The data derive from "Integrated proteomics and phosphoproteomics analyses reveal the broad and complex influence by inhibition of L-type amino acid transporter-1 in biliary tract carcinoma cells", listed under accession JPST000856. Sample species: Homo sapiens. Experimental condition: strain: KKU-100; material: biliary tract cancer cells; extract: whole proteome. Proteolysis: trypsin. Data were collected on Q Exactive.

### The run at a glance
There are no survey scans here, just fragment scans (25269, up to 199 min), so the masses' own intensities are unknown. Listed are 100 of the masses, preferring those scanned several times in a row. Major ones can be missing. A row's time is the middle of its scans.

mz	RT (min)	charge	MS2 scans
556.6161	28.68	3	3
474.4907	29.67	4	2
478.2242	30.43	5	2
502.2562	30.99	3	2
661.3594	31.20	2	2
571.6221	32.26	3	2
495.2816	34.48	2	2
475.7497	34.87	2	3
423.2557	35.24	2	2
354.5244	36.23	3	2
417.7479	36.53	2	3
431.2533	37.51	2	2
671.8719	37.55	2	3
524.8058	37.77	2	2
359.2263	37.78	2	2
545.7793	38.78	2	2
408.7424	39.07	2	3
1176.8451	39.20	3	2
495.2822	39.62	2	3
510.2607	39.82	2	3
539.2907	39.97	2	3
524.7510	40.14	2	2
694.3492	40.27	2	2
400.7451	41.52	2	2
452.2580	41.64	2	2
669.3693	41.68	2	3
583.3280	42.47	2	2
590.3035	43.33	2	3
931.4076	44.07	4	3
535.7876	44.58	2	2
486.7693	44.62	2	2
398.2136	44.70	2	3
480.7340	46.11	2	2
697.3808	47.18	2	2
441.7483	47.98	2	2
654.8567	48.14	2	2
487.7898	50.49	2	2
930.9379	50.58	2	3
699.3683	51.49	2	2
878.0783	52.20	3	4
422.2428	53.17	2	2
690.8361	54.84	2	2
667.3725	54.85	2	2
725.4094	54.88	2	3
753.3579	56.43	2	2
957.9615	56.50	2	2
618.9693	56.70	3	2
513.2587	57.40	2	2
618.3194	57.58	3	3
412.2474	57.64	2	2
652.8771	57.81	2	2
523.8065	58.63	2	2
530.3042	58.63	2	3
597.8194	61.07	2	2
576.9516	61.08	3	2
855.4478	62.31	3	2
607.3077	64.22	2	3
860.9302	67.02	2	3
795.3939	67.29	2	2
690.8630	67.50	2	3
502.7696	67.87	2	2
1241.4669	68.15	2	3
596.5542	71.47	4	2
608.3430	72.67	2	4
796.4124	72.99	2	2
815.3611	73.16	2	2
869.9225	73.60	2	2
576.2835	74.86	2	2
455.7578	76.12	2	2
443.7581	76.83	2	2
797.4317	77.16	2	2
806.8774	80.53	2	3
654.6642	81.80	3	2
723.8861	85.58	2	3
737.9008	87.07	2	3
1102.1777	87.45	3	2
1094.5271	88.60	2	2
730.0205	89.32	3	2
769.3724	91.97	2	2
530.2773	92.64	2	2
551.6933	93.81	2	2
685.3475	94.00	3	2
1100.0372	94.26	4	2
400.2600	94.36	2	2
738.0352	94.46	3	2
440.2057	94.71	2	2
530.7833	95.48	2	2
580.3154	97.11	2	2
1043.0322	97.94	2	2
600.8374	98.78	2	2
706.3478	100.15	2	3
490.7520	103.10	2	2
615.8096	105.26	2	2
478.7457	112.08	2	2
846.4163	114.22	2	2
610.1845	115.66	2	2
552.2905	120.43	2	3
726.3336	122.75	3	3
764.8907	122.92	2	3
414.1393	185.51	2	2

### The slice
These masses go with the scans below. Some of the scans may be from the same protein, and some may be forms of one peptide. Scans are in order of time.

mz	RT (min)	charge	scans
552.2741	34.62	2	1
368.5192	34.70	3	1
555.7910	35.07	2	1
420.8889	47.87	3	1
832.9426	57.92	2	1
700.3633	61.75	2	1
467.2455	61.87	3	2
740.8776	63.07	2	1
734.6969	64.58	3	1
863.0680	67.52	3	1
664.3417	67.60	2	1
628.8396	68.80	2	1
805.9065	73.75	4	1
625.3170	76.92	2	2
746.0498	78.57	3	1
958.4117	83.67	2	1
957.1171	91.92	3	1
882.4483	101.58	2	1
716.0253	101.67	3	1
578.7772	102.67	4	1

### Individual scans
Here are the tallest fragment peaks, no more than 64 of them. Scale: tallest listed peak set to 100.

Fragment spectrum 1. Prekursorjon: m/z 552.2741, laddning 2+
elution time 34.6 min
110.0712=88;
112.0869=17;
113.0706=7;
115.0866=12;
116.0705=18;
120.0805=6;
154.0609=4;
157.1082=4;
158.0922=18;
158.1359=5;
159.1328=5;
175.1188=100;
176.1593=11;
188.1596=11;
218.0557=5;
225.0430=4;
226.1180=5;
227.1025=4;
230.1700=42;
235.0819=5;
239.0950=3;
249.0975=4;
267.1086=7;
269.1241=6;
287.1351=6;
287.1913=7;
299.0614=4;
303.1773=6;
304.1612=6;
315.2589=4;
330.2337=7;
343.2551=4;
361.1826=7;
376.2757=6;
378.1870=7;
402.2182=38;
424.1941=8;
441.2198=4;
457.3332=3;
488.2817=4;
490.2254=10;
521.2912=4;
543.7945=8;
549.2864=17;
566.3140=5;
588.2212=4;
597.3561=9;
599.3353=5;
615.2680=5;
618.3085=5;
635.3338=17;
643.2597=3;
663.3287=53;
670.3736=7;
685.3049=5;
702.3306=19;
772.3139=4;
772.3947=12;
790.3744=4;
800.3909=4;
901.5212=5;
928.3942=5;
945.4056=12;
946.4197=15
Best hit: [+229.1629]-GDFNHER
Reliability: confident
Also possible: n/a
Fragment annotation:
* 110.0712 = imm H
* 112.0869 = imm R-NH3
* 120.0805 = imm F
* 157.1082 = y1-H2O
* 158.0922 = y1-NH3
* 175.1188 = y1
* 230.1700 = cleaved tag
* 249.0975 = int HE-H2O
* 267.1086 = int HE
* 287.1351 = y2-NH3
* 287.1913 = b1
* 304.1612 = y2
* 402.2182 = b2
* 424.1941 = y3-NH3
* 441.2198 = y3
* 521.2912 = a3
* 549.2864 = b3
* 635.3338 = a4
* 663.3287 = b4
* 685.3049 = y5-NH3
* 702.3306 = y5
* 772.3947 = a5
* 800.3909 = b5

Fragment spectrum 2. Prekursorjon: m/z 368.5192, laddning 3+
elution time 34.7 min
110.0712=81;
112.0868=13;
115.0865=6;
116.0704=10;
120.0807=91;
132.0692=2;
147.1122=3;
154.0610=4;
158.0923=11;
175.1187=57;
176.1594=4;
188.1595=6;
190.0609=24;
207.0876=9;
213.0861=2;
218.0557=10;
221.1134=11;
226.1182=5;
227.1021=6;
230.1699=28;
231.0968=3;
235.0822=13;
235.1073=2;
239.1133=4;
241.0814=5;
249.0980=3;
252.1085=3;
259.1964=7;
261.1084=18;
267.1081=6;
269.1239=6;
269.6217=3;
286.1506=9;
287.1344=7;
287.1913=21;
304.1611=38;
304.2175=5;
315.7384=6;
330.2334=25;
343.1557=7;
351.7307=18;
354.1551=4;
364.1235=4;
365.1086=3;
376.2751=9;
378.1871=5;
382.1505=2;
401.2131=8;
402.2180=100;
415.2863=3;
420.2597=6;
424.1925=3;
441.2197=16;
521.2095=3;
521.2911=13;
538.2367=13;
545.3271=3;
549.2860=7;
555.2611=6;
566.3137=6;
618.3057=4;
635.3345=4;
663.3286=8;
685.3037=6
The same neutral mass as scan 1, in a different charge state and at about the same time. Recurring here: that scan's b1, b2, b3, b4, y1, y2 and y3.
Best hit: [+229.1629]-GDFNHER
Reliability: confident
Also possible: n/a
Fragment annotation:
* 110.0712 = imm H
* 112.0868 = imm R-NH3
* 120.0807 = imm F
* 158.0923 = y1-NH3
* 175.1187 = y1
* 221.1134 = y3²⁺
* 230.1699 = cleaved tag
* 239.1133 = int HE-CO
* 249.0980 = int HE-H2O
* 252.1085 = int NH
* 259.1964 = a1
* 267.1081 = int HE
* 269.6217 = y4-NH3²⁺
* 286.1506 = y2-H2O
* 287.1344 = y2-NH3
* 287.1913 = b1
* 304.1611 = y2
* 343.1557 = y5-NH3²⁺
* 402.2180 = b2
* 424.1925 = y3-NH3
* 441.2197 = y3
* 521.2911 = a3
* 538.2367 = y4-NH3
* 549.2860 = b3
* 555.2611 = y4
* 635.3345 = a4
* 663.3286 = b4
* 685.3037 = y5-NH3

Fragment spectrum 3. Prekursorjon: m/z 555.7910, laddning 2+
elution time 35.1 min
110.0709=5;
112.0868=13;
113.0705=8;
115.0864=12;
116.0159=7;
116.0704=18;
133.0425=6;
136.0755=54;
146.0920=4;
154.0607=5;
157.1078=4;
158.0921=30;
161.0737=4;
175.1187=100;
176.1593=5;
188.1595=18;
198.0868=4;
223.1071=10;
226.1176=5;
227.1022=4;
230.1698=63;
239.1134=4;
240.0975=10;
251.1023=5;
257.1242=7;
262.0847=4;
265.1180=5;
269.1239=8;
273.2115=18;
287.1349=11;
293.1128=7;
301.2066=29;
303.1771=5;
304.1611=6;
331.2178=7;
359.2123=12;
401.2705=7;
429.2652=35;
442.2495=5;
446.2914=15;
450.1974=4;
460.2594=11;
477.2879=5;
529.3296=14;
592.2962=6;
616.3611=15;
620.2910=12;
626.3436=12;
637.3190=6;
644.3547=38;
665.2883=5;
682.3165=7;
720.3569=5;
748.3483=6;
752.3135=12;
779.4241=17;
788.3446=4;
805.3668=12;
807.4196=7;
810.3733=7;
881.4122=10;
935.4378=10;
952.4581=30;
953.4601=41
Best hit: [+229.1629]-AQQSYER
Reliability: confident
Also possible: n/a
Fragment annotation:
* 112.0868 = imm R-NH3
* 136.0755 = imm Y
* 157.1078 = y1-H2O
* 158.0921 = y1-NH3
* 175.1187 = y1
* 223.1071 = int SY-CO
* 230.1698 = cleaved tag
* 251.1023 = int SY
* 257.1242 = int QQ
* 265.1180 = int YE-CO
* 273.2115 = a1
* 287.1349 = y2-NH3
* 293.1128 = int YE
* 301.2066 = b1
* 304.1611 = y2
* 401.2705 = a2
* 429.2652 = b2
* 450.1974 = y3-NH3
* 529.3296 = a3
* 616.3611 = a4
* 626.3436 = b4-H2O
* 644.3547 = b4
* 665.2883 = y5-NH3
* 682.3165 = y5
* 779.4241 = a5
* 807.4196 = b5
* 810.3733 = y6

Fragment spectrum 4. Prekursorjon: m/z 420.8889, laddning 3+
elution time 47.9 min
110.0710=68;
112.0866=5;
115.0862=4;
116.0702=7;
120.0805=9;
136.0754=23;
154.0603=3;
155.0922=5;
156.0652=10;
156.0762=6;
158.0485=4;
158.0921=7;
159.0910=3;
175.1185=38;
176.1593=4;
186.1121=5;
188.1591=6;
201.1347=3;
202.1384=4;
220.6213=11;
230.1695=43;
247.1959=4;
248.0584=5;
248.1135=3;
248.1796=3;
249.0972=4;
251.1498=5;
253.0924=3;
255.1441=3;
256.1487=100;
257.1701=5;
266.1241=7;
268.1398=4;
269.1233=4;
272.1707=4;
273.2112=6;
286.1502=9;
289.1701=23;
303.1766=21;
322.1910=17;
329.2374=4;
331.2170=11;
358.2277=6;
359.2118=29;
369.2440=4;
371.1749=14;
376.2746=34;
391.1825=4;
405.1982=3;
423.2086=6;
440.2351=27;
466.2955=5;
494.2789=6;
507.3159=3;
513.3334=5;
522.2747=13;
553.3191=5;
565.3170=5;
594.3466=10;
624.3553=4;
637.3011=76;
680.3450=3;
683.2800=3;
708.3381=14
Best hit: [+229.1629]-EYN[+0.9840]ALHQR
Reliability: confident
Also possible: n/a
Fragment annotation:
* 110.0710 = imm H
* 112.0866 = imm R-NH3
* 136.0754 = imm Y
* 158.0921 = y1-NH3
* 175.1185 = y1
* 220.6213 = y3²⁺
* 230.1695 = cleaved tag
* 251.1498 = int LH
* 266.1241 = int HQ
* 286.1502 = y2-NH3
* 303.1766 = y2
* 331.2170 = a1
* 359.2118 = b1
* 423.2086 = y3-NH3
* 440.2351 = y3
* 494.2789 = a2
* 522.2747 = b2
* 553.3191 = y4
* 624.3553 = y5
* 637.3011 = b3
* 680.3450 = a4
* 708.3381 = b4

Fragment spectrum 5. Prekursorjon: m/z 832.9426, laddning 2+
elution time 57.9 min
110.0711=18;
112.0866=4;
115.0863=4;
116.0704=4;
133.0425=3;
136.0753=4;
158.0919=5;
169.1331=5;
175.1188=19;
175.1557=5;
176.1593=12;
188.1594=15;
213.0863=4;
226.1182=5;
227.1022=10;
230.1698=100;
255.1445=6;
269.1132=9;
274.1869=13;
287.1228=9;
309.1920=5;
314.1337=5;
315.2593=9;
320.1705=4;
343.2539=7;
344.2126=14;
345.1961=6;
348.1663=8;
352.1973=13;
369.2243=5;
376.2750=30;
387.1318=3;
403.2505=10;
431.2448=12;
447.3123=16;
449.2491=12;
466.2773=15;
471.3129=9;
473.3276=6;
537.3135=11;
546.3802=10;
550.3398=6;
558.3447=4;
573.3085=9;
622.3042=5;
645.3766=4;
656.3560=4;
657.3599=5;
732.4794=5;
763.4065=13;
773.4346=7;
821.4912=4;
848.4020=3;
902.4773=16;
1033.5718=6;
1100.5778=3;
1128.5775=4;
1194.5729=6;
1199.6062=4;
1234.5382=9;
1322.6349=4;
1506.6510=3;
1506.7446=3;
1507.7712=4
Best hit: [+229.1629]-LQSSQEPEAPPPR
Reliability: confident
Also possible: n/a
Fragment annotation:
* 112.0866 = imm R-NH3
* 158.0919 = y1-NH3
* 175.1188 = y1
* 230.1698 = cleaved tag
* 255.1445 = y2-NH3
* 315.2593 = a1
* 343.2539 = b1
* 352.1973 = y3-NH3
* 369.2243 = y3
* 449.2491 = y4-NH3
* 466.2773 = y4
* 471.3129 = b2
* 537.3135 = y5
* 558.3447 = b3
* 645.3766 = b4
* 763.4065 = y7
* 773.4346 = b5
* 902.4773 = b6
* 1100.5778 = a8
* 1128.5775 = b8
* 1194.5729 = y11
* 1199.6062 = b9
* 1322.6349 = y12

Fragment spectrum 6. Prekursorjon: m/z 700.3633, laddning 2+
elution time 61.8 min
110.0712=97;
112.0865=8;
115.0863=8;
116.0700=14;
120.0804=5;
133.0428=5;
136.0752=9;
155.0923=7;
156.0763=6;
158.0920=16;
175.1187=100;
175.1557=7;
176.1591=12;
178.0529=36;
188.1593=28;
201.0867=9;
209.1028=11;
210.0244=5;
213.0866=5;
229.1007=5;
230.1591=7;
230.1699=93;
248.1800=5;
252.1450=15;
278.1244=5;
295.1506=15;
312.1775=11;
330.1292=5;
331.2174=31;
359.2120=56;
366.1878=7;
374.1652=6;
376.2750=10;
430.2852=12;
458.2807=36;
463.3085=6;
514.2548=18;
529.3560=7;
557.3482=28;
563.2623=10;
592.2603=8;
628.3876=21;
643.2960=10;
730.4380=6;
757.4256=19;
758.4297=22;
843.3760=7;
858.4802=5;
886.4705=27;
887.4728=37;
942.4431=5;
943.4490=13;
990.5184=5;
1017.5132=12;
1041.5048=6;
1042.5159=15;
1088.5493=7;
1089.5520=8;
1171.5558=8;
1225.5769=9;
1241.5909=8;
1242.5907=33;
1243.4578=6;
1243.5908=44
Best hit: [+229.1629]-EVVAEEMAHR
Reliability: confident
Also possible: n/a
Fragment annotation:
* 110.0712 = imm H
* 112.0865 = imm R-NH3
* 158.0920 = y1-NH3
* 175.1187 = y1
* 201.0867 = int AE
* 209.1028 = int AH
* 230.1699 = cleaved tag
* 295.1506 = y2-NH3
* 312.1775 = y2
* 330.1292 = int AEE
* 331.2174 = a1
* 359.2120 = b1
* 366.1878 = y3-NH3
* 430.2852 = a2
* 458.2807 = b2
* 514.2548 = y4
* 529.3560 = a3
* 557.3482 = b3
* 628.3876 = b4
* 643.2960 = y5
* 757.4256 = b5
* 843.3760 = y7
* 858.4802 = a6
* 886.4705 = b6
* 942.4431 = y8
* 1017.5132 = b7
* 1041.5048 = y9
* 1088.5493 = b8
* 1089.5520 = b8 M+1

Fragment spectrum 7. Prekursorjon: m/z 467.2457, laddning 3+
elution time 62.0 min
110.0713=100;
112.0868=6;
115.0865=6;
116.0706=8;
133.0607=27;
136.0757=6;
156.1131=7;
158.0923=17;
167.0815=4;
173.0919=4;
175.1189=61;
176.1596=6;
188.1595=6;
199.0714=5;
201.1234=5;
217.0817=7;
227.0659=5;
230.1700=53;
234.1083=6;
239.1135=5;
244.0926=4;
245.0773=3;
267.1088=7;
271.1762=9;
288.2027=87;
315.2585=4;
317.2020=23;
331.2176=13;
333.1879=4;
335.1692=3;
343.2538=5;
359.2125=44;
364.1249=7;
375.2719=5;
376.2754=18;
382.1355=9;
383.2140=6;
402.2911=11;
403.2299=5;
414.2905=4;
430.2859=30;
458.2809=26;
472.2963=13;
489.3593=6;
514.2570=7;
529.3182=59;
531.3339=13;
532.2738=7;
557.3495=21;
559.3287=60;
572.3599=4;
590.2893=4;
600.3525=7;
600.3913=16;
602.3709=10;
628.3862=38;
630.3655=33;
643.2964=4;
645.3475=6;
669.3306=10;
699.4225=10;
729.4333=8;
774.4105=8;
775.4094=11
The same neutral mass as scan 6, in a different charge state and at about the same time. Recurring here: scan 6's b1, b2, b3, b4, y1, y4 and y5.
Best hit: [+229.1629]-EVVAEEMAHR
Reliability: confident
Also possible: n/a
Fragment annotation:
* 110.0713 = imm H
* 112.0868 = imm R-NH3
* 158.0923 = y1-NH3
* 175.1189 = y1
* 230.1700 = cleaved tag
* 331.2176 = a1
* 359.2125 = b1
* 383.2140 = y3
* 430.2859 = a2
* 458.2809 = b2
* 514.2570 = y4
* 557.3495 = b3
* 600.3913 = a4
* 628.3862 = b4
* 643.2964 = y5

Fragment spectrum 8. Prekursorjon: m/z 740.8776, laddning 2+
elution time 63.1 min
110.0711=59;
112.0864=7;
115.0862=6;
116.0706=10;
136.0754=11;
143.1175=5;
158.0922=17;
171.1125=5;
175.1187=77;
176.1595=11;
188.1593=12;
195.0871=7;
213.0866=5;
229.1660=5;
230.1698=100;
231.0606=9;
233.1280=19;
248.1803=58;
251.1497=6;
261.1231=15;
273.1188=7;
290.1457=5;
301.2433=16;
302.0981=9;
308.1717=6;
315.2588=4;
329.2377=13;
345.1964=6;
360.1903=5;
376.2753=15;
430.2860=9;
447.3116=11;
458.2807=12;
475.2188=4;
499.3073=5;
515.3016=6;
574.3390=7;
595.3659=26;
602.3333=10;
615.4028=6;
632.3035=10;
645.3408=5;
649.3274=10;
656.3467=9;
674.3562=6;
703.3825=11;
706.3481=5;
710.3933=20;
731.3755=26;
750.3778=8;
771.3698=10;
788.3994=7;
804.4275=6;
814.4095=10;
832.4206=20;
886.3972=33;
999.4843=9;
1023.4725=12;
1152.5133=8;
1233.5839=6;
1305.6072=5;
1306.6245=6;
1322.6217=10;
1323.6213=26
Best hit: [+229.1629]-VEGSETPYVDR
Reliability: confident
Also possible: n/a
Fragment annotation:
* 112.0864 = imm R-NH3
* 136.0754 = imm Y
* 158.0922 = y1-NH3
* 175.1187 = y1
* 230.1698 = cleaved tag
* 273.1188 = y2-NH3
* 290.1457 = y2
* 301.2433 = a1
* 329.2377 = b1
* 360.1903 = int PYV
* 430.2860 = a2
* 458.2807 = b2
* 475.2188 = y8-NH3²⁺
* 515.3016 = b3
* 574.3390 = a4
* 602.3333 = b4
* 632.3035 = y5-NH3
* 649.3274 = y5
* 703.3825 = a5
* 731.3755 = b5
* 750.3778 = y6
* 804.4275 = a6
* 814.4095 = b6-H2O
* 832.4206 = b6
* 1023.4725 = y9
* 1152.5133 = y10
* 1306.6245 = b10

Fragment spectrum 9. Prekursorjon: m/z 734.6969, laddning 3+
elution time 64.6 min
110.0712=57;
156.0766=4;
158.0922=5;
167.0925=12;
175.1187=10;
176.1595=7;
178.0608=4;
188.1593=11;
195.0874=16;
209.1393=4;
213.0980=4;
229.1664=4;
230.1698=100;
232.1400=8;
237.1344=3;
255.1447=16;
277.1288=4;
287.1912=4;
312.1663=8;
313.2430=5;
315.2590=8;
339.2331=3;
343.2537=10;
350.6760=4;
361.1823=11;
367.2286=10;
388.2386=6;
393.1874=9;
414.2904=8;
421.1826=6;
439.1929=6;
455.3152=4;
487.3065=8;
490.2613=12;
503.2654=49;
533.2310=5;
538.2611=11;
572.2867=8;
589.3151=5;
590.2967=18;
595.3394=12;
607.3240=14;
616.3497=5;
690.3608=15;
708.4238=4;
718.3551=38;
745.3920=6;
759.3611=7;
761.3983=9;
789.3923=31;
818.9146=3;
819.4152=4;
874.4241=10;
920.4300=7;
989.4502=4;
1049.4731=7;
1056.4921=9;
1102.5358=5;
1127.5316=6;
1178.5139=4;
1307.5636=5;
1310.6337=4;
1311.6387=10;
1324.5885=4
Best hit: [+229.1629]-GTDSQAMEEEK[+229.1629]PEGHV
Reliability: confident
Also possible: n/a
Fragment annotation:
* 110.0712 = imm H
* 230.1698 = cleaved tag
* 237.1344 = y2-H2O
* 255.1447 = y2
* 287.1912 = b1
* 312.1663 = y3
* 388.2386 = b2
* 421.1826 = int PEGH
* 503.2654 = b3
* 538.2611 = y5
* 572.2867 = b4-H2O
* 590.2967 = b4
* 616.3497 = int EEK[+229.1629]
* 690.3608 = a5
* 718.3551 = b5
* 745.3920 = int EEEK[+229.1629]
* 761.3983 = a6
* 789.3923 = b6
* 920.4300 = b7
* 1049.4731 = b8
* 1178.5139 = b9
* 1307.5636 = b10

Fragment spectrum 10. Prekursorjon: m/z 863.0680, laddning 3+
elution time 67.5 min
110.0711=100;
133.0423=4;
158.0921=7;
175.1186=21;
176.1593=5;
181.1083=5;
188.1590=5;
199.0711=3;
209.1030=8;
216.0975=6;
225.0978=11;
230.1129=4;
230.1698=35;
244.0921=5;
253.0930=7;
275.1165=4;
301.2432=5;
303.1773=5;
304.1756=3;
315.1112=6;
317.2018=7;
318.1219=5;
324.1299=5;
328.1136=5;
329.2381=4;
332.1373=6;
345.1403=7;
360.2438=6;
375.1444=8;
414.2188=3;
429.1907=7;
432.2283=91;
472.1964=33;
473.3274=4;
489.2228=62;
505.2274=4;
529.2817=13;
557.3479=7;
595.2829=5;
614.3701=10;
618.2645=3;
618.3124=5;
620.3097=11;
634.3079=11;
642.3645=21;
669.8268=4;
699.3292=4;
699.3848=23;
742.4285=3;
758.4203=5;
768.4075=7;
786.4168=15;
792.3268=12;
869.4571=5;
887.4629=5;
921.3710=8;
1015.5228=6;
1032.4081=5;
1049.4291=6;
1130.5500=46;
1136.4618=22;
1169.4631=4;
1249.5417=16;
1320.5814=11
Best hit: [+229.1629]-SDPLGSTQDHALSQESSEPGC[+57.0215]R
Reliability: confident
Also possible: n/a
Fragment annotation:
* 110.0711 = imm H
* 133.0423 = imm C(cam)
* 158.0921 = y1-NH3
* 175.1186 = y1
* 181.1083 = int HA-CO
* 209.1030 = int HA
* 216.0975 = int SQ
* 225.0978 = int DH-CO
* 230.1129 = int TQ
* 230.1698 = cleaved tag
* 244.0921 = int QD
* 253.0930 = int DH
* 315.1112 = int PGC[+57.0215]
* 317.2018 = b1
* 318.1219 = y2-NH3
* 324.1299 = int DHA
* 345.1403 = int TQD
* 375.1444 = y3-NH3
* 414.2188 = b2-H2O
* 432.2283 = b2
* 472.1964 = y4-NH3
* 489.2228 = y4
* 529.2817 = b3
* 614.3701 = a4
* 618.2645 = y5
* 634.3079 = b10²⁺
* 642.3645 = b4
* 669.8268 = b11²⁺
* 699.3848 = b5
* 758.4203 = a6
* 768.4075 = b6-H2O
* 786.4168 = b6
* 792.3268 = y7
* 869.4571 = b7-H2O
* 887.4629 = b7
* 921.3710 = y8
* 1015.5228 = b8
* 1032.4081 = y9-NH3
* 1049.4291 = y9
* 1130.5500 = b9
* 1136.4618 = y10
* 1249.5417 = y11
* 1320.5814 = y12

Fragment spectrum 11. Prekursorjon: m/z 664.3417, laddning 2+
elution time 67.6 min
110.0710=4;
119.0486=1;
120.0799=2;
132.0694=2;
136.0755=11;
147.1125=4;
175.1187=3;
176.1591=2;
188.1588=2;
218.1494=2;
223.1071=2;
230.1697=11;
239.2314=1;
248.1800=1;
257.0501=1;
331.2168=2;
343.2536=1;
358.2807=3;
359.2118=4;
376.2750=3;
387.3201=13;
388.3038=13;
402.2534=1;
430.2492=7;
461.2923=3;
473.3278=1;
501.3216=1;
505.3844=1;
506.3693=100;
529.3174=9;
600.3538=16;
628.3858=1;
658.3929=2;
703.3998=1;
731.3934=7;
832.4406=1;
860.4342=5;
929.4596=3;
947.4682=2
Best hit: no confident match

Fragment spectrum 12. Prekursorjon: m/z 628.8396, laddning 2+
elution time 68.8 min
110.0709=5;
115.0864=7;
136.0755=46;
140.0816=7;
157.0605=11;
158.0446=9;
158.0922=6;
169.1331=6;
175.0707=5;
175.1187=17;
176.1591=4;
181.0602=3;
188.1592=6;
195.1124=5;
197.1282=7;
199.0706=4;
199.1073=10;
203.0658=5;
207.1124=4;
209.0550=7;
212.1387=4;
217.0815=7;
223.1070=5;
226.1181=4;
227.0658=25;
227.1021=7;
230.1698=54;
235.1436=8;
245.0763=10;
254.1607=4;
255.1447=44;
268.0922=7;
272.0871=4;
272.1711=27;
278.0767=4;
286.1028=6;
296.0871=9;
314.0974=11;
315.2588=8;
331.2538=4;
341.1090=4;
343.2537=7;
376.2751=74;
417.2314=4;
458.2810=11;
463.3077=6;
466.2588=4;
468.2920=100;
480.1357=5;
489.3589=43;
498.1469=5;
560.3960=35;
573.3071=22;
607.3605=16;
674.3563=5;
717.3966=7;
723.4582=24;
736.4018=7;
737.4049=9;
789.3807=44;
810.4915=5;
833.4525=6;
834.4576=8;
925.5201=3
Best hit: [+229.1629]-LDDTDPVPR
Reliability: confident
Also possible: n/a
Fragment annotation:
* 158.0922 = y1-NH3
* 175.1187 = y1
* 230.1698 = cleaved tag
* 254.1607 = y2-H2O
* 255.1447 = y2-NH3
* 272.1711 = y2
* 315.2588 = a1
* 343.2537 = b1
* 458.2810 = b2
* 468.2920 = y4
* 573.3071 = b3
* 674.3563 = b4
* 789.3807 = b5

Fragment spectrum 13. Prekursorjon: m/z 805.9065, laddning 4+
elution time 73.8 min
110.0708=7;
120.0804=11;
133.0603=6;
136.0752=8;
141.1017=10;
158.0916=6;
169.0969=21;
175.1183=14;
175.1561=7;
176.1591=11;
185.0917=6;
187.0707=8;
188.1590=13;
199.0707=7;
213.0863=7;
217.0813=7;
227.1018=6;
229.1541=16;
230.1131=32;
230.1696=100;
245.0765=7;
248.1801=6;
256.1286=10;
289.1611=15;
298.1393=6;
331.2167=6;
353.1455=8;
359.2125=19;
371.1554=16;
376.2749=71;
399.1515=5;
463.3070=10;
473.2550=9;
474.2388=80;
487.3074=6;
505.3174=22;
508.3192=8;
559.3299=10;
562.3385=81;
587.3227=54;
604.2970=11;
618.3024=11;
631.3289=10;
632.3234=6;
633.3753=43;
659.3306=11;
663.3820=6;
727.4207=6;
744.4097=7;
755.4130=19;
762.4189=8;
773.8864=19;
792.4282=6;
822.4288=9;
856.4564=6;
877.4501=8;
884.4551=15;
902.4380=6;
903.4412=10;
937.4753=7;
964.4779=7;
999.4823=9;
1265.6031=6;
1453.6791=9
Best hit: [+229.1629]-EDLPAENGETK[+229.1629]TEESPASDEAGEK[+229.1629]
Reliability: confident
Also possible: n/a
Fragment annotation:
* 141.1017 = int PA-CO
* 169.0969 = int PA
* 185.0917 = int SP
* 187.0707 = int GE
* 199.0707 = int ES-H2O
* 217.0813 = int ES
* 230.1696 = cleaved tag
* 245.0765 = int DE
* 256.1286 = int SPA
* 298.1393 = int PAE
* 331.2167 = a1
* 359.2125 = b1
* 371.1554 = int PASD
* 376.2749 = y1
* 474.2388 = b2
* 487.3074 = y2-H2O
* 505.3174 = y2
* 559.3299 = a3
* 562.3385 = y3
* 587.3227 = b3
* 633.3753 = y4
* 727.4207 = a5
* 744.4097 = y5-H2O
* 755.4130 = b5
* 762.4189 = y5
* 856.4564 = a6
* 877.4501 = y6
* 884.4551 = b6
* 964.4779 = y7

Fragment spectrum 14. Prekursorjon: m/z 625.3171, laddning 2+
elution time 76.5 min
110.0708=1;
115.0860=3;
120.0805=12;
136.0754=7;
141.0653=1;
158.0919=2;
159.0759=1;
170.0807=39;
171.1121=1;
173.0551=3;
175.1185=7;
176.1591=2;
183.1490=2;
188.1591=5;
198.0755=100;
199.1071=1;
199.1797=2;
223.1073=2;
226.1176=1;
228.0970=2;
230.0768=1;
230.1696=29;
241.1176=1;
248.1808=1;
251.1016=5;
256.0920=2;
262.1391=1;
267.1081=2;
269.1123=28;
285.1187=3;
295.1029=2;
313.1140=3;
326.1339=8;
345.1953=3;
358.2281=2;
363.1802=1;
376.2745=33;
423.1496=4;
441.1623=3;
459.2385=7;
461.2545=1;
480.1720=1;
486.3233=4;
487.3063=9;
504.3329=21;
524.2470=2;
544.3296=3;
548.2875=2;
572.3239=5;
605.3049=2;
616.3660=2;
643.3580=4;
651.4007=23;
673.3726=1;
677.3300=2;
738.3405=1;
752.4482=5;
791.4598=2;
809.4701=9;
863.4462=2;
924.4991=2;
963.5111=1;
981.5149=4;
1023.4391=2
Best hit: no confident match

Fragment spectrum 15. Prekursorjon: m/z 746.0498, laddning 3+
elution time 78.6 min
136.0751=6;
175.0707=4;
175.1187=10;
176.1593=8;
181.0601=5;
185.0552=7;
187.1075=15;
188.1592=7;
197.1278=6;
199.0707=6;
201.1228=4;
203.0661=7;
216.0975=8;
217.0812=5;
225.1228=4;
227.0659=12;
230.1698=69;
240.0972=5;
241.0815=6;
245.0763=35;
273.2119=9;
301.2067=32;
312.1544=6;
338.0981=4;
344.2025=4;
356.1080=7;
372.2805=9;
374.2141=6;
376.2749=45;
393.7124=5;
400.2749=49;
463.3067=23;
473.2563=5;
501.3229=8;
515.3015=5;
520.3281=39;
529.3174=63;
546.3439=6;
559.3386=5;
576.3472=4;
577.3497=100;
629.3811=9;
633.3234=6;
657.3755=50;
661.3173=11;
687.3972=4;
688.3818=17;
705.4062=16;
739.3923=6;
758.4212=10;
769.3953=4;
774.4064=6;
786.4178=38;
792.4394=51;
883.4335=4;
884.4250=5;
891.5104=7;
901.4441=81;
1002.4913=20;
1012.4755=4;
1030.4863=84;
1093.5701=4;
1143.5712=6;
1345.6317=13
Best hit: [+229.1629]-AVEQEDELSDVSQGGSK[+229.1629]
Reliability: confident
Also possible: n/a
Fragment annotation:
* 175.0707 = int SD-CO
* 185.0552 = int SD-H2O
* 187.1075 = int VS
* 201.1228 = int LS
* 203.0661 = int SD
* 216.0975 = int SQ
* 217.0812 = int ED-CO
* 227.0659 = int ED-H2O
* 230.1698 = cleaved tag
* 245.0763 = int ED
* 273.2119 = a1
* 301.2067 = b1
* 344.2025 = y5-H2O²⁺
* 372.2805 = a2
* 376.2749 = y1
* 400.2749 = b2
* 463.3067 = y2
* 501.3229 = a3
* 520.3281 = y3
* 529.3174 = b3
* 559.3386 = y4-H2O
* 577.3497 = y4
* 629.3811 = a4
* 657.3755 = b4
* 687.3972 = y5-H2O
* 688.3818 = y5-NH3
* 705.4062 = y5
* 758.4212 = a5
* 769.3953 = b5-NH3
* 786.4178 = b5
* 792.4394 = y6
* 883.4335 = b6-H2O
* 884.4250 = b6-NH3
* 891.5104 = y7
* 901.4441 = b6
* 1002.4913 = a7
* 1012.4755 = b7-H2O
* 1030.4863 = b7
* 1093.5701 = y9
* 1143.5712 = b8
* 1345.6317 = b10

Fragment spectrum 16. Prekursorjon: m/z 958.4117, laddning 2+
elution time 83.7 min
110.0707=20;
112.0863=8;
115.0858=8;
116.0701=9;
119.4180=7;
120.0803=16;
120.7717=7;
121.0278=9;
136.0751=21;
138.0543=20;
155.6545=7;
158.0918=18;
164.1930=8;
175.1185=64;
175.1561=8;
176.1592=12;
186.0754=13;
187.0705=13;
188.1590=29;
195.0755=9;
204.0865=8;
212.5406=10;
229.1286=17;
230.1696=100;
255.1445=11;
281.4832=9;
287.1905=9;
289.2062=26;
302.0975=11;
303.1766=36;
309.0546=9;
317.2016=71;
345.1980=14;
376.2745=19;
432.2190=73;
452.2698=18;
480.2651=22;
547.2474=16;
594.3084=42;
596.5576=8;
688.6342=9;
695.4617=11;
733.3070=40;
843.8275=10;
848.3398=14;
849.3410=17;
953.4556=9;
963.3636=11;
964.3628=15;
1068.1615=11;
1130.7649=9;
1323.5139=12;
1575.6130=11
Best hit: [+229.1629]-SYNPFDDDGEDEGAR
Reliability: confident
Also possible: n/a
Fragment annotation:
* 112.0863 = imm R-NH3
* 120.0803 = imm F
* 136.0751 = imm Y
* 158.0918 = y1-NH3
* 175.1185 = y1
* 187.0705 = int GE
* 229.1286 = y2-NH3
* 230.1696 = cleaved tag
* 289.2062 = a1
* 302.0975 = int DGE
* 303.1766 = y3
* 317.2016 = b1
* 432.2190 = y4
* 452.2698 = a2
* 480.2651 = b2
* 547.2474 = y5
* 594.3084 = b3
* 733.3070 = y7
* 848.3398 = y8
* 953.4556 = b6
* 963.3636 = y9

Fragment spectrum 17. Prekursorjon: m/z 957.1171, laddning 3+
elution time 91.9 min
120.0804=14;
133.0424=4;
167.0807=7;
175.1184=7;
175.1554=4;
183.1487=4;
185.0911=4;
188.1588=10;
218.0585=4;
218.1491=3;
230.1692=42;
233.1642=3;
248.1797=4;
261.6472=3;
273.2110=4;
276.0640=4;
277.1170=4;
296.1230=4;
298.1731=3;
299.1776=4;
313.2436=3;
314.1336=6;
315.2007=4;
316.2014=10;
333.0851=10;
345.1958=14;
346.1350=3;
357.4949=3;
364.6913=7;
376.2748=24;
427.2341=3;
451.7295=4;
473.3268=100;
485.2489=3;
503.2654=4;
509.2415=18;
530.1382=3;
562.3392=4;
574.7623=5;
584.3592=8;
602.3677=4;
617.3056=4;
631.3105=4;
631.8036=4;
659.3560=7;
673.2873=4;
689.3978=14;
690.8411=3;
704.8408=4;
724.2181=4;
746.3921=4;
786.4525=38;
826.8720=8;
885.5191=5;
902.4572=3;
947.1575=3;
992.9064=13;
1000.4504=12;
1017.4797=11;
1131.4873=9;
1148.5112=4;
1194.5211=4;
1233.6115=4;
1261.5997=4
Best hit: [+229.1629]-DSAQRDDMIFEDC[+57.0215]GDVPSEPK[+229.1629]
Reliability: confident
Also possible: n/a
Fragment annotation:
* 120.0804 = imm F
* 133.0424 = imm C(cam)
* 167.0807 = int PS-H2O
* 185.0911 = int PS
* 218.0585 = int C[+57.0215]G
* 230.1692 = cleaved tag
* 276.0640 = int DC[+57.0215]
* 277.1170 = int FE
* 296.1230 = int PSE-H2O
* 314.1336 = int PSE
* 333.0851 = int DC[+57.0215]G
* 345.1958 = b1
* 376.2748 = y1
* 451.7295 = b6²⁺
* 473.3268 = y2
* 485.2489 = b3-H2O
* 503.2654 = b3
* 509.2415 = b7²⁺
* 574.7623 = b8²⁺
* 584.3592 = y3-H2O
* 602.3677 = y3
* 631.3105 = b9²⁺
* 689.3978 = y4
* 704.8408 = b10²⁺
* 786.4525 = y5
* 826.8720 = b12²⁺
* 885.5191 = y6
* 902.4572 = b6
* 992.9064 = b15²⁺
* 1000.4504 = b7-NH3
* 1017.4797 = b7
* 1131.4873 = b8-NH3
* 1148.5112 = b8
* 1233.6115 = a9
* 1261.5997 = b9

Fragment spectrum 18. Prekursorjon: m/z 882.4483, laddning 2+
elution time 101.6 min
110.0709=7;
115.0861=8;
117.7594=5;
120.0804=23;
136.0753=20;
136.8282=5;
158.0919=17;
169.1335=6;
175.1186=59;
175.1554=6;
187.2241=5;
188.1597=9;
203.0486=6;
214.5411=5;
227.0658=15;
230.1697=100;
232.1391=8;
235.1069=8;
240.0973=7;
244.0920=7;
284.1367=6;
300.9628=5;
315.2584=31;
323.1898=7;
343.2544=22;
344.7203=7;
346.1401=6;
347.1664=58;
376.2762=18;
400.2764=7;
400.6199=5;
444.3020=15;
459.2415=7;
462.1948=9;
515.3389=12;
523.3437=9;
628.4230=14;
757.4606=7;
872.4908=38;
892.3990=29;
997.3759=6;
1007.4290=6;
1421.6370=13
Best hit: [+229.1629]-ITALEDISTEDGDR
Reliability: confident
Also possible: n/a
Fragment annotation:
* 158.0919 = y1-NH3
* 175.1186 = y1
* 230.1697 = cleaved tag
* 315.2584 = a1
* 343.2544 = b1
* 347.1664 = y3
* 444.3020 = b2
* 462.1948 = y4
* 515.3389 = b3
* 628.4230 = b4
* 757.4606 = b5
* 872.4908 = b6
* 892.3990 = y8
* 1007.4290 = y9
* 1421.6370 = y13

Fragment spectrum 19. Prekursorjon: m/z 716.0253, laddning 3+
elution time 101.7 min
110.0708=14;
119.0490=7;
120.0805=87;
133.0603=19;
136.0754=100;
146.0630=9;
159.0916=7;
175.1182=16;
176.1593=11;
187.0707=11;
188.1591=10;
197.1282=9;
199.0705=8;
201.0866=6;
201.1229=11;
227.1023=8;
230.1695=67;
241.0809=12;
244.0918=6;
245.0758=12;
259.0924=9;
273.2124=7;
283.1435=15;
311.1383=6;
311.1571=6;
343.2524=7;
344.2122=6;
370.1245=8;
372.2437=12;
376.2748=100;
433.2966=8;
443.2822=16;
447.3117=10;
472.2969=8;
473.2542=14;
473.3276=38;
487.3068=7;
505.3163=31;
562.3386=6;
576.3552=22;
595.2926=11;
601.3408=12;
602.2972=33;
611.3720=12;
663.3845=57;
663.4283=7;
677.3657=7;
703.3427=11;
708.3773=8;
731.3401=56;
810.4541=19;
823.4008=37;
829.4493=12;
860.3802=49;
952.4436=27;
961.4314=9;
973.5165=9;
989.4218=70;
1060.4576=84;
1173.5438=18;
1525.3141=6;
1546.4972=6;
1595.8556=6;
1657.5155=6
Best hit: [+229.1629]-NEEEEEAIYFSAEK[+229.1629]
Reliability: confident
Also possible: n/a
Fragment annotation:
* 120.0805 = imm F
* 136.0754 = imm Y
* 201.0866 = int EA
* 230.1695 = cleaved tag
* 241.0809 = int EE-H2O
* 259.0924 = int EE
* 283.1435 = int YF-CO
* 311.1383 = int YF
* 344.2122 = b1
* 376.2748 = y1
* 473.2542 = b2
* 487.3068 = y2-H2O
* 505.3163 = y2
* 576.3552 = y3
* 602.2972 = b3
* 663.3845 = y4
* 703.3427 = a4
* 731.3401 = b4
* 810.4541 = y5
* 860.3802 = b5
* 961.4314 = a6
* 973.5165 = y6
* 989.4218 = b6
* 1060.4576 = b7
* 1173.5438 = b8

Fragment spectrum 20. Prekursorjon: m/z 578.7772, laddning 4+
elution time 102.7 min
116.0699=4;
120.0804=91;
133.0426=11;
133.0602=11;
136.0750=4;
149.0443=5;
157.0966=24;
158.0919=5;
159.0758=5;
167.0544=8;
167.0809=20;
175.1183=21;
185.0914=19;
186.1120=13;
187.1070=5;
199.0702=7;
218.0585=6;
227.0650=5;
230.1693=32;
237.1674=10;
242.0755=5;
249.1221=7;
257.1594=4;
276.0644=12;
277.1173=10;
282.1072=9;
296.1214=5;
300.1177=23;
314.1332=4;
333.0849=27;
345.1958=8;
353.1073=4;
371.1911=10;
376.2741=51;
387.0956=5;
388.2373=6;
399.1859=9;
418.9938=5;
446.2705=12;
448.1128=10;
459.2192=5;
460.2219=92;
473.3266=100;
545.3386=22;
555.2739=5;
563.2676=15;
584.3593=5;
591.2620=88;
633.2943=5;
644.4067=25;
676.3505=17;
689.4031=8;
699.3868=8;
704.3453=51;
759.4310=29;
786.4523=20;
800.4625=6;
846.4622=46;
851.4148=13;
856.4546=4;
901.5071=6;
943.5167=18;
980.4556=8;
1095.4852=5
Against scan 17, this peptide measures about 557.25 Da lighter. The peaks in common include that scan's b1, y1, y2, y4 and y5. Moved by the same mass: that scan's b7 to 460.2219 (b2 here), b8 to 591.2620 (b3 here), b9 to 704.3453 (b4 here).
Best hit: [+229.1629]-DDMIFEDC[+57.0215]GDVPSEPK[+229.1629]
Reliability: confident
Also possible: n/a
Fragment annotation:
* 120.0804 = imm F
* 133.0426 = imm C(cam)
* 157.0966 = int PS-CO
* 167.0809 = int PS-H2O
* 185.0914 = int PS
* 218.0585 = int C[+57.0215]G
* 230.1693 = cleaved tag
* 237.1674 = y2²⁺
* 249.1221 = int FE-CO
* 276.0644 = int DC[+57.0215]
* 277.1173 = int FE
* 296.1214 = int PSE-H2O
* 314.1332 = int PSE
* 333.0849 = int DC[+57.0215]G
* 345.1958 = b1
* 376.2741 = y1
* 399.1859 = int DVPS
* 448.1128 = int DC[+57.0215]GD
* 460.2219 = b2
* 473.3266 = y2
* 563.2676 = a3
* 584.3593 = y3-H2O
* 591.2620 = b3
* 676.3505 = a4
* 689.4031 = y4
* 704.3453 = b4
* 786.4523 = y5
* 851.4148 = b5
* 980.4556 = b6
* 1095.4852 = b7

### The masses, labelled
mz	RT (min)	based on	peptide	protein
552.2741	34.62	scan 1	[+229.1629]-GDFNHER	ATP1B1
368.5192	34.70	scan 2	[+229.1629]-GDFNHER	ATP1B1
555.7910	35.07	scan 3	[+229.1629]-AQQSYER	FNBP1L
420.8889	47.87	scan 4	[+229.1629]-EYN[+0.9840]ALHQR	SPAG9 (or a close relative)
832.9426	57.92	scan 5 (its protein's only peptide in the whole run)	[+229.1629]-LQSSQEPEAPPPR	MAGED2 (rests on one peptide)
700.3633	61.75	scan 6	[+229.1629]-EVVAEEMAHR	FNBP1L
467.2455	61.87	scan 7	[+229.1629]-EVVAEEMAHR	FNBP1L
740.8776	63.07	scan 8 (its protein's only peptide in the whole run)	[+229.1629]-VEGSETPYVDR	ESS2 (rests on one peptide)
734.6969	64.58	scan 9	[+229.1629]-GTDSQAMEEEK[+229.1629]PEGHV	FKBP5
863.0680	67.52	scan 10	[+229.1629]-SDPLGSTQDHALSQESSEPGC[+57.0215]R	ZMYM4
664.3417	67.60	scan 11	unlabelled	-
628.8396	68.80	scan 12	[+229.1629]-LDDTDPVPR	SNAP29
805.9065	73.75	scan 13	[+229.1629]-EDLPAENGETK[+229.1629]TEESPASDEAGEK[+229.1629]	HMGN1
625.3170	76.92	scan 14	unlabelled	-
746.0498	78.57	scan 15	[+229.1629]-AVEQEDELSDVSQGGSK[+229.1629]	SPAG9
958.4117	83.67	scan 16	[+229.1629]-SYNPFDDDGEDEGAR	SNAP29
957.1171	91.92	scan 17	[+229.1629]-DSAQRDDMIFEDC[+57.0215]GDVPSEPK[+229.1629]	ATP1B1
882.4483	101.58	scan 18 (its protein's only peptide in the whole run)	[+229.1629]-ITALEDISTEDGDR	ZW10 (rests on one peptide)
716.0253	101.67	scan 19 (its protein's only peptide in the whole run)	[+229.1629]-NEEEEEAIYFSAEK[+229.1629]	STIM2 (rests on one peptide)
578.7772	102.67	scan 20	[+229.1629]-DDMIFEDC[+57.0215]GDVPSEPK[+229.1629]	ATP1B1

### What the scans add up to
- Scans 1, 2, 17 and 20: 3 peptides of Sodium/potassium-transporting ATPase subunit beta-1 (ATP1B1, P05026). These scans cover residues 114-134 and 137-143 of its 303 residues.
- Scans 3, 6 and 7: 2 peptides of Formin-binding protein 1-like (FNBP1L, Q5T0N5). These scans cover residues 87-96 and 150-156 of its 605 residues.
- Scans 4 and 15: 2 peptides of C-Jun-amino-terminal kinase-interacting protein 4 (SPAG9, O60271). These scans cover residues 155-162 and 257-273 of its 1321 residues. 1 of the peptides could also come from a close relative.
- Scans 12 and 16: 2 peptides of Synaptosomal-associated protein 29 (SNAP29, O95721). These scans cover residues 7-21 and 170-178 of its 258 residues.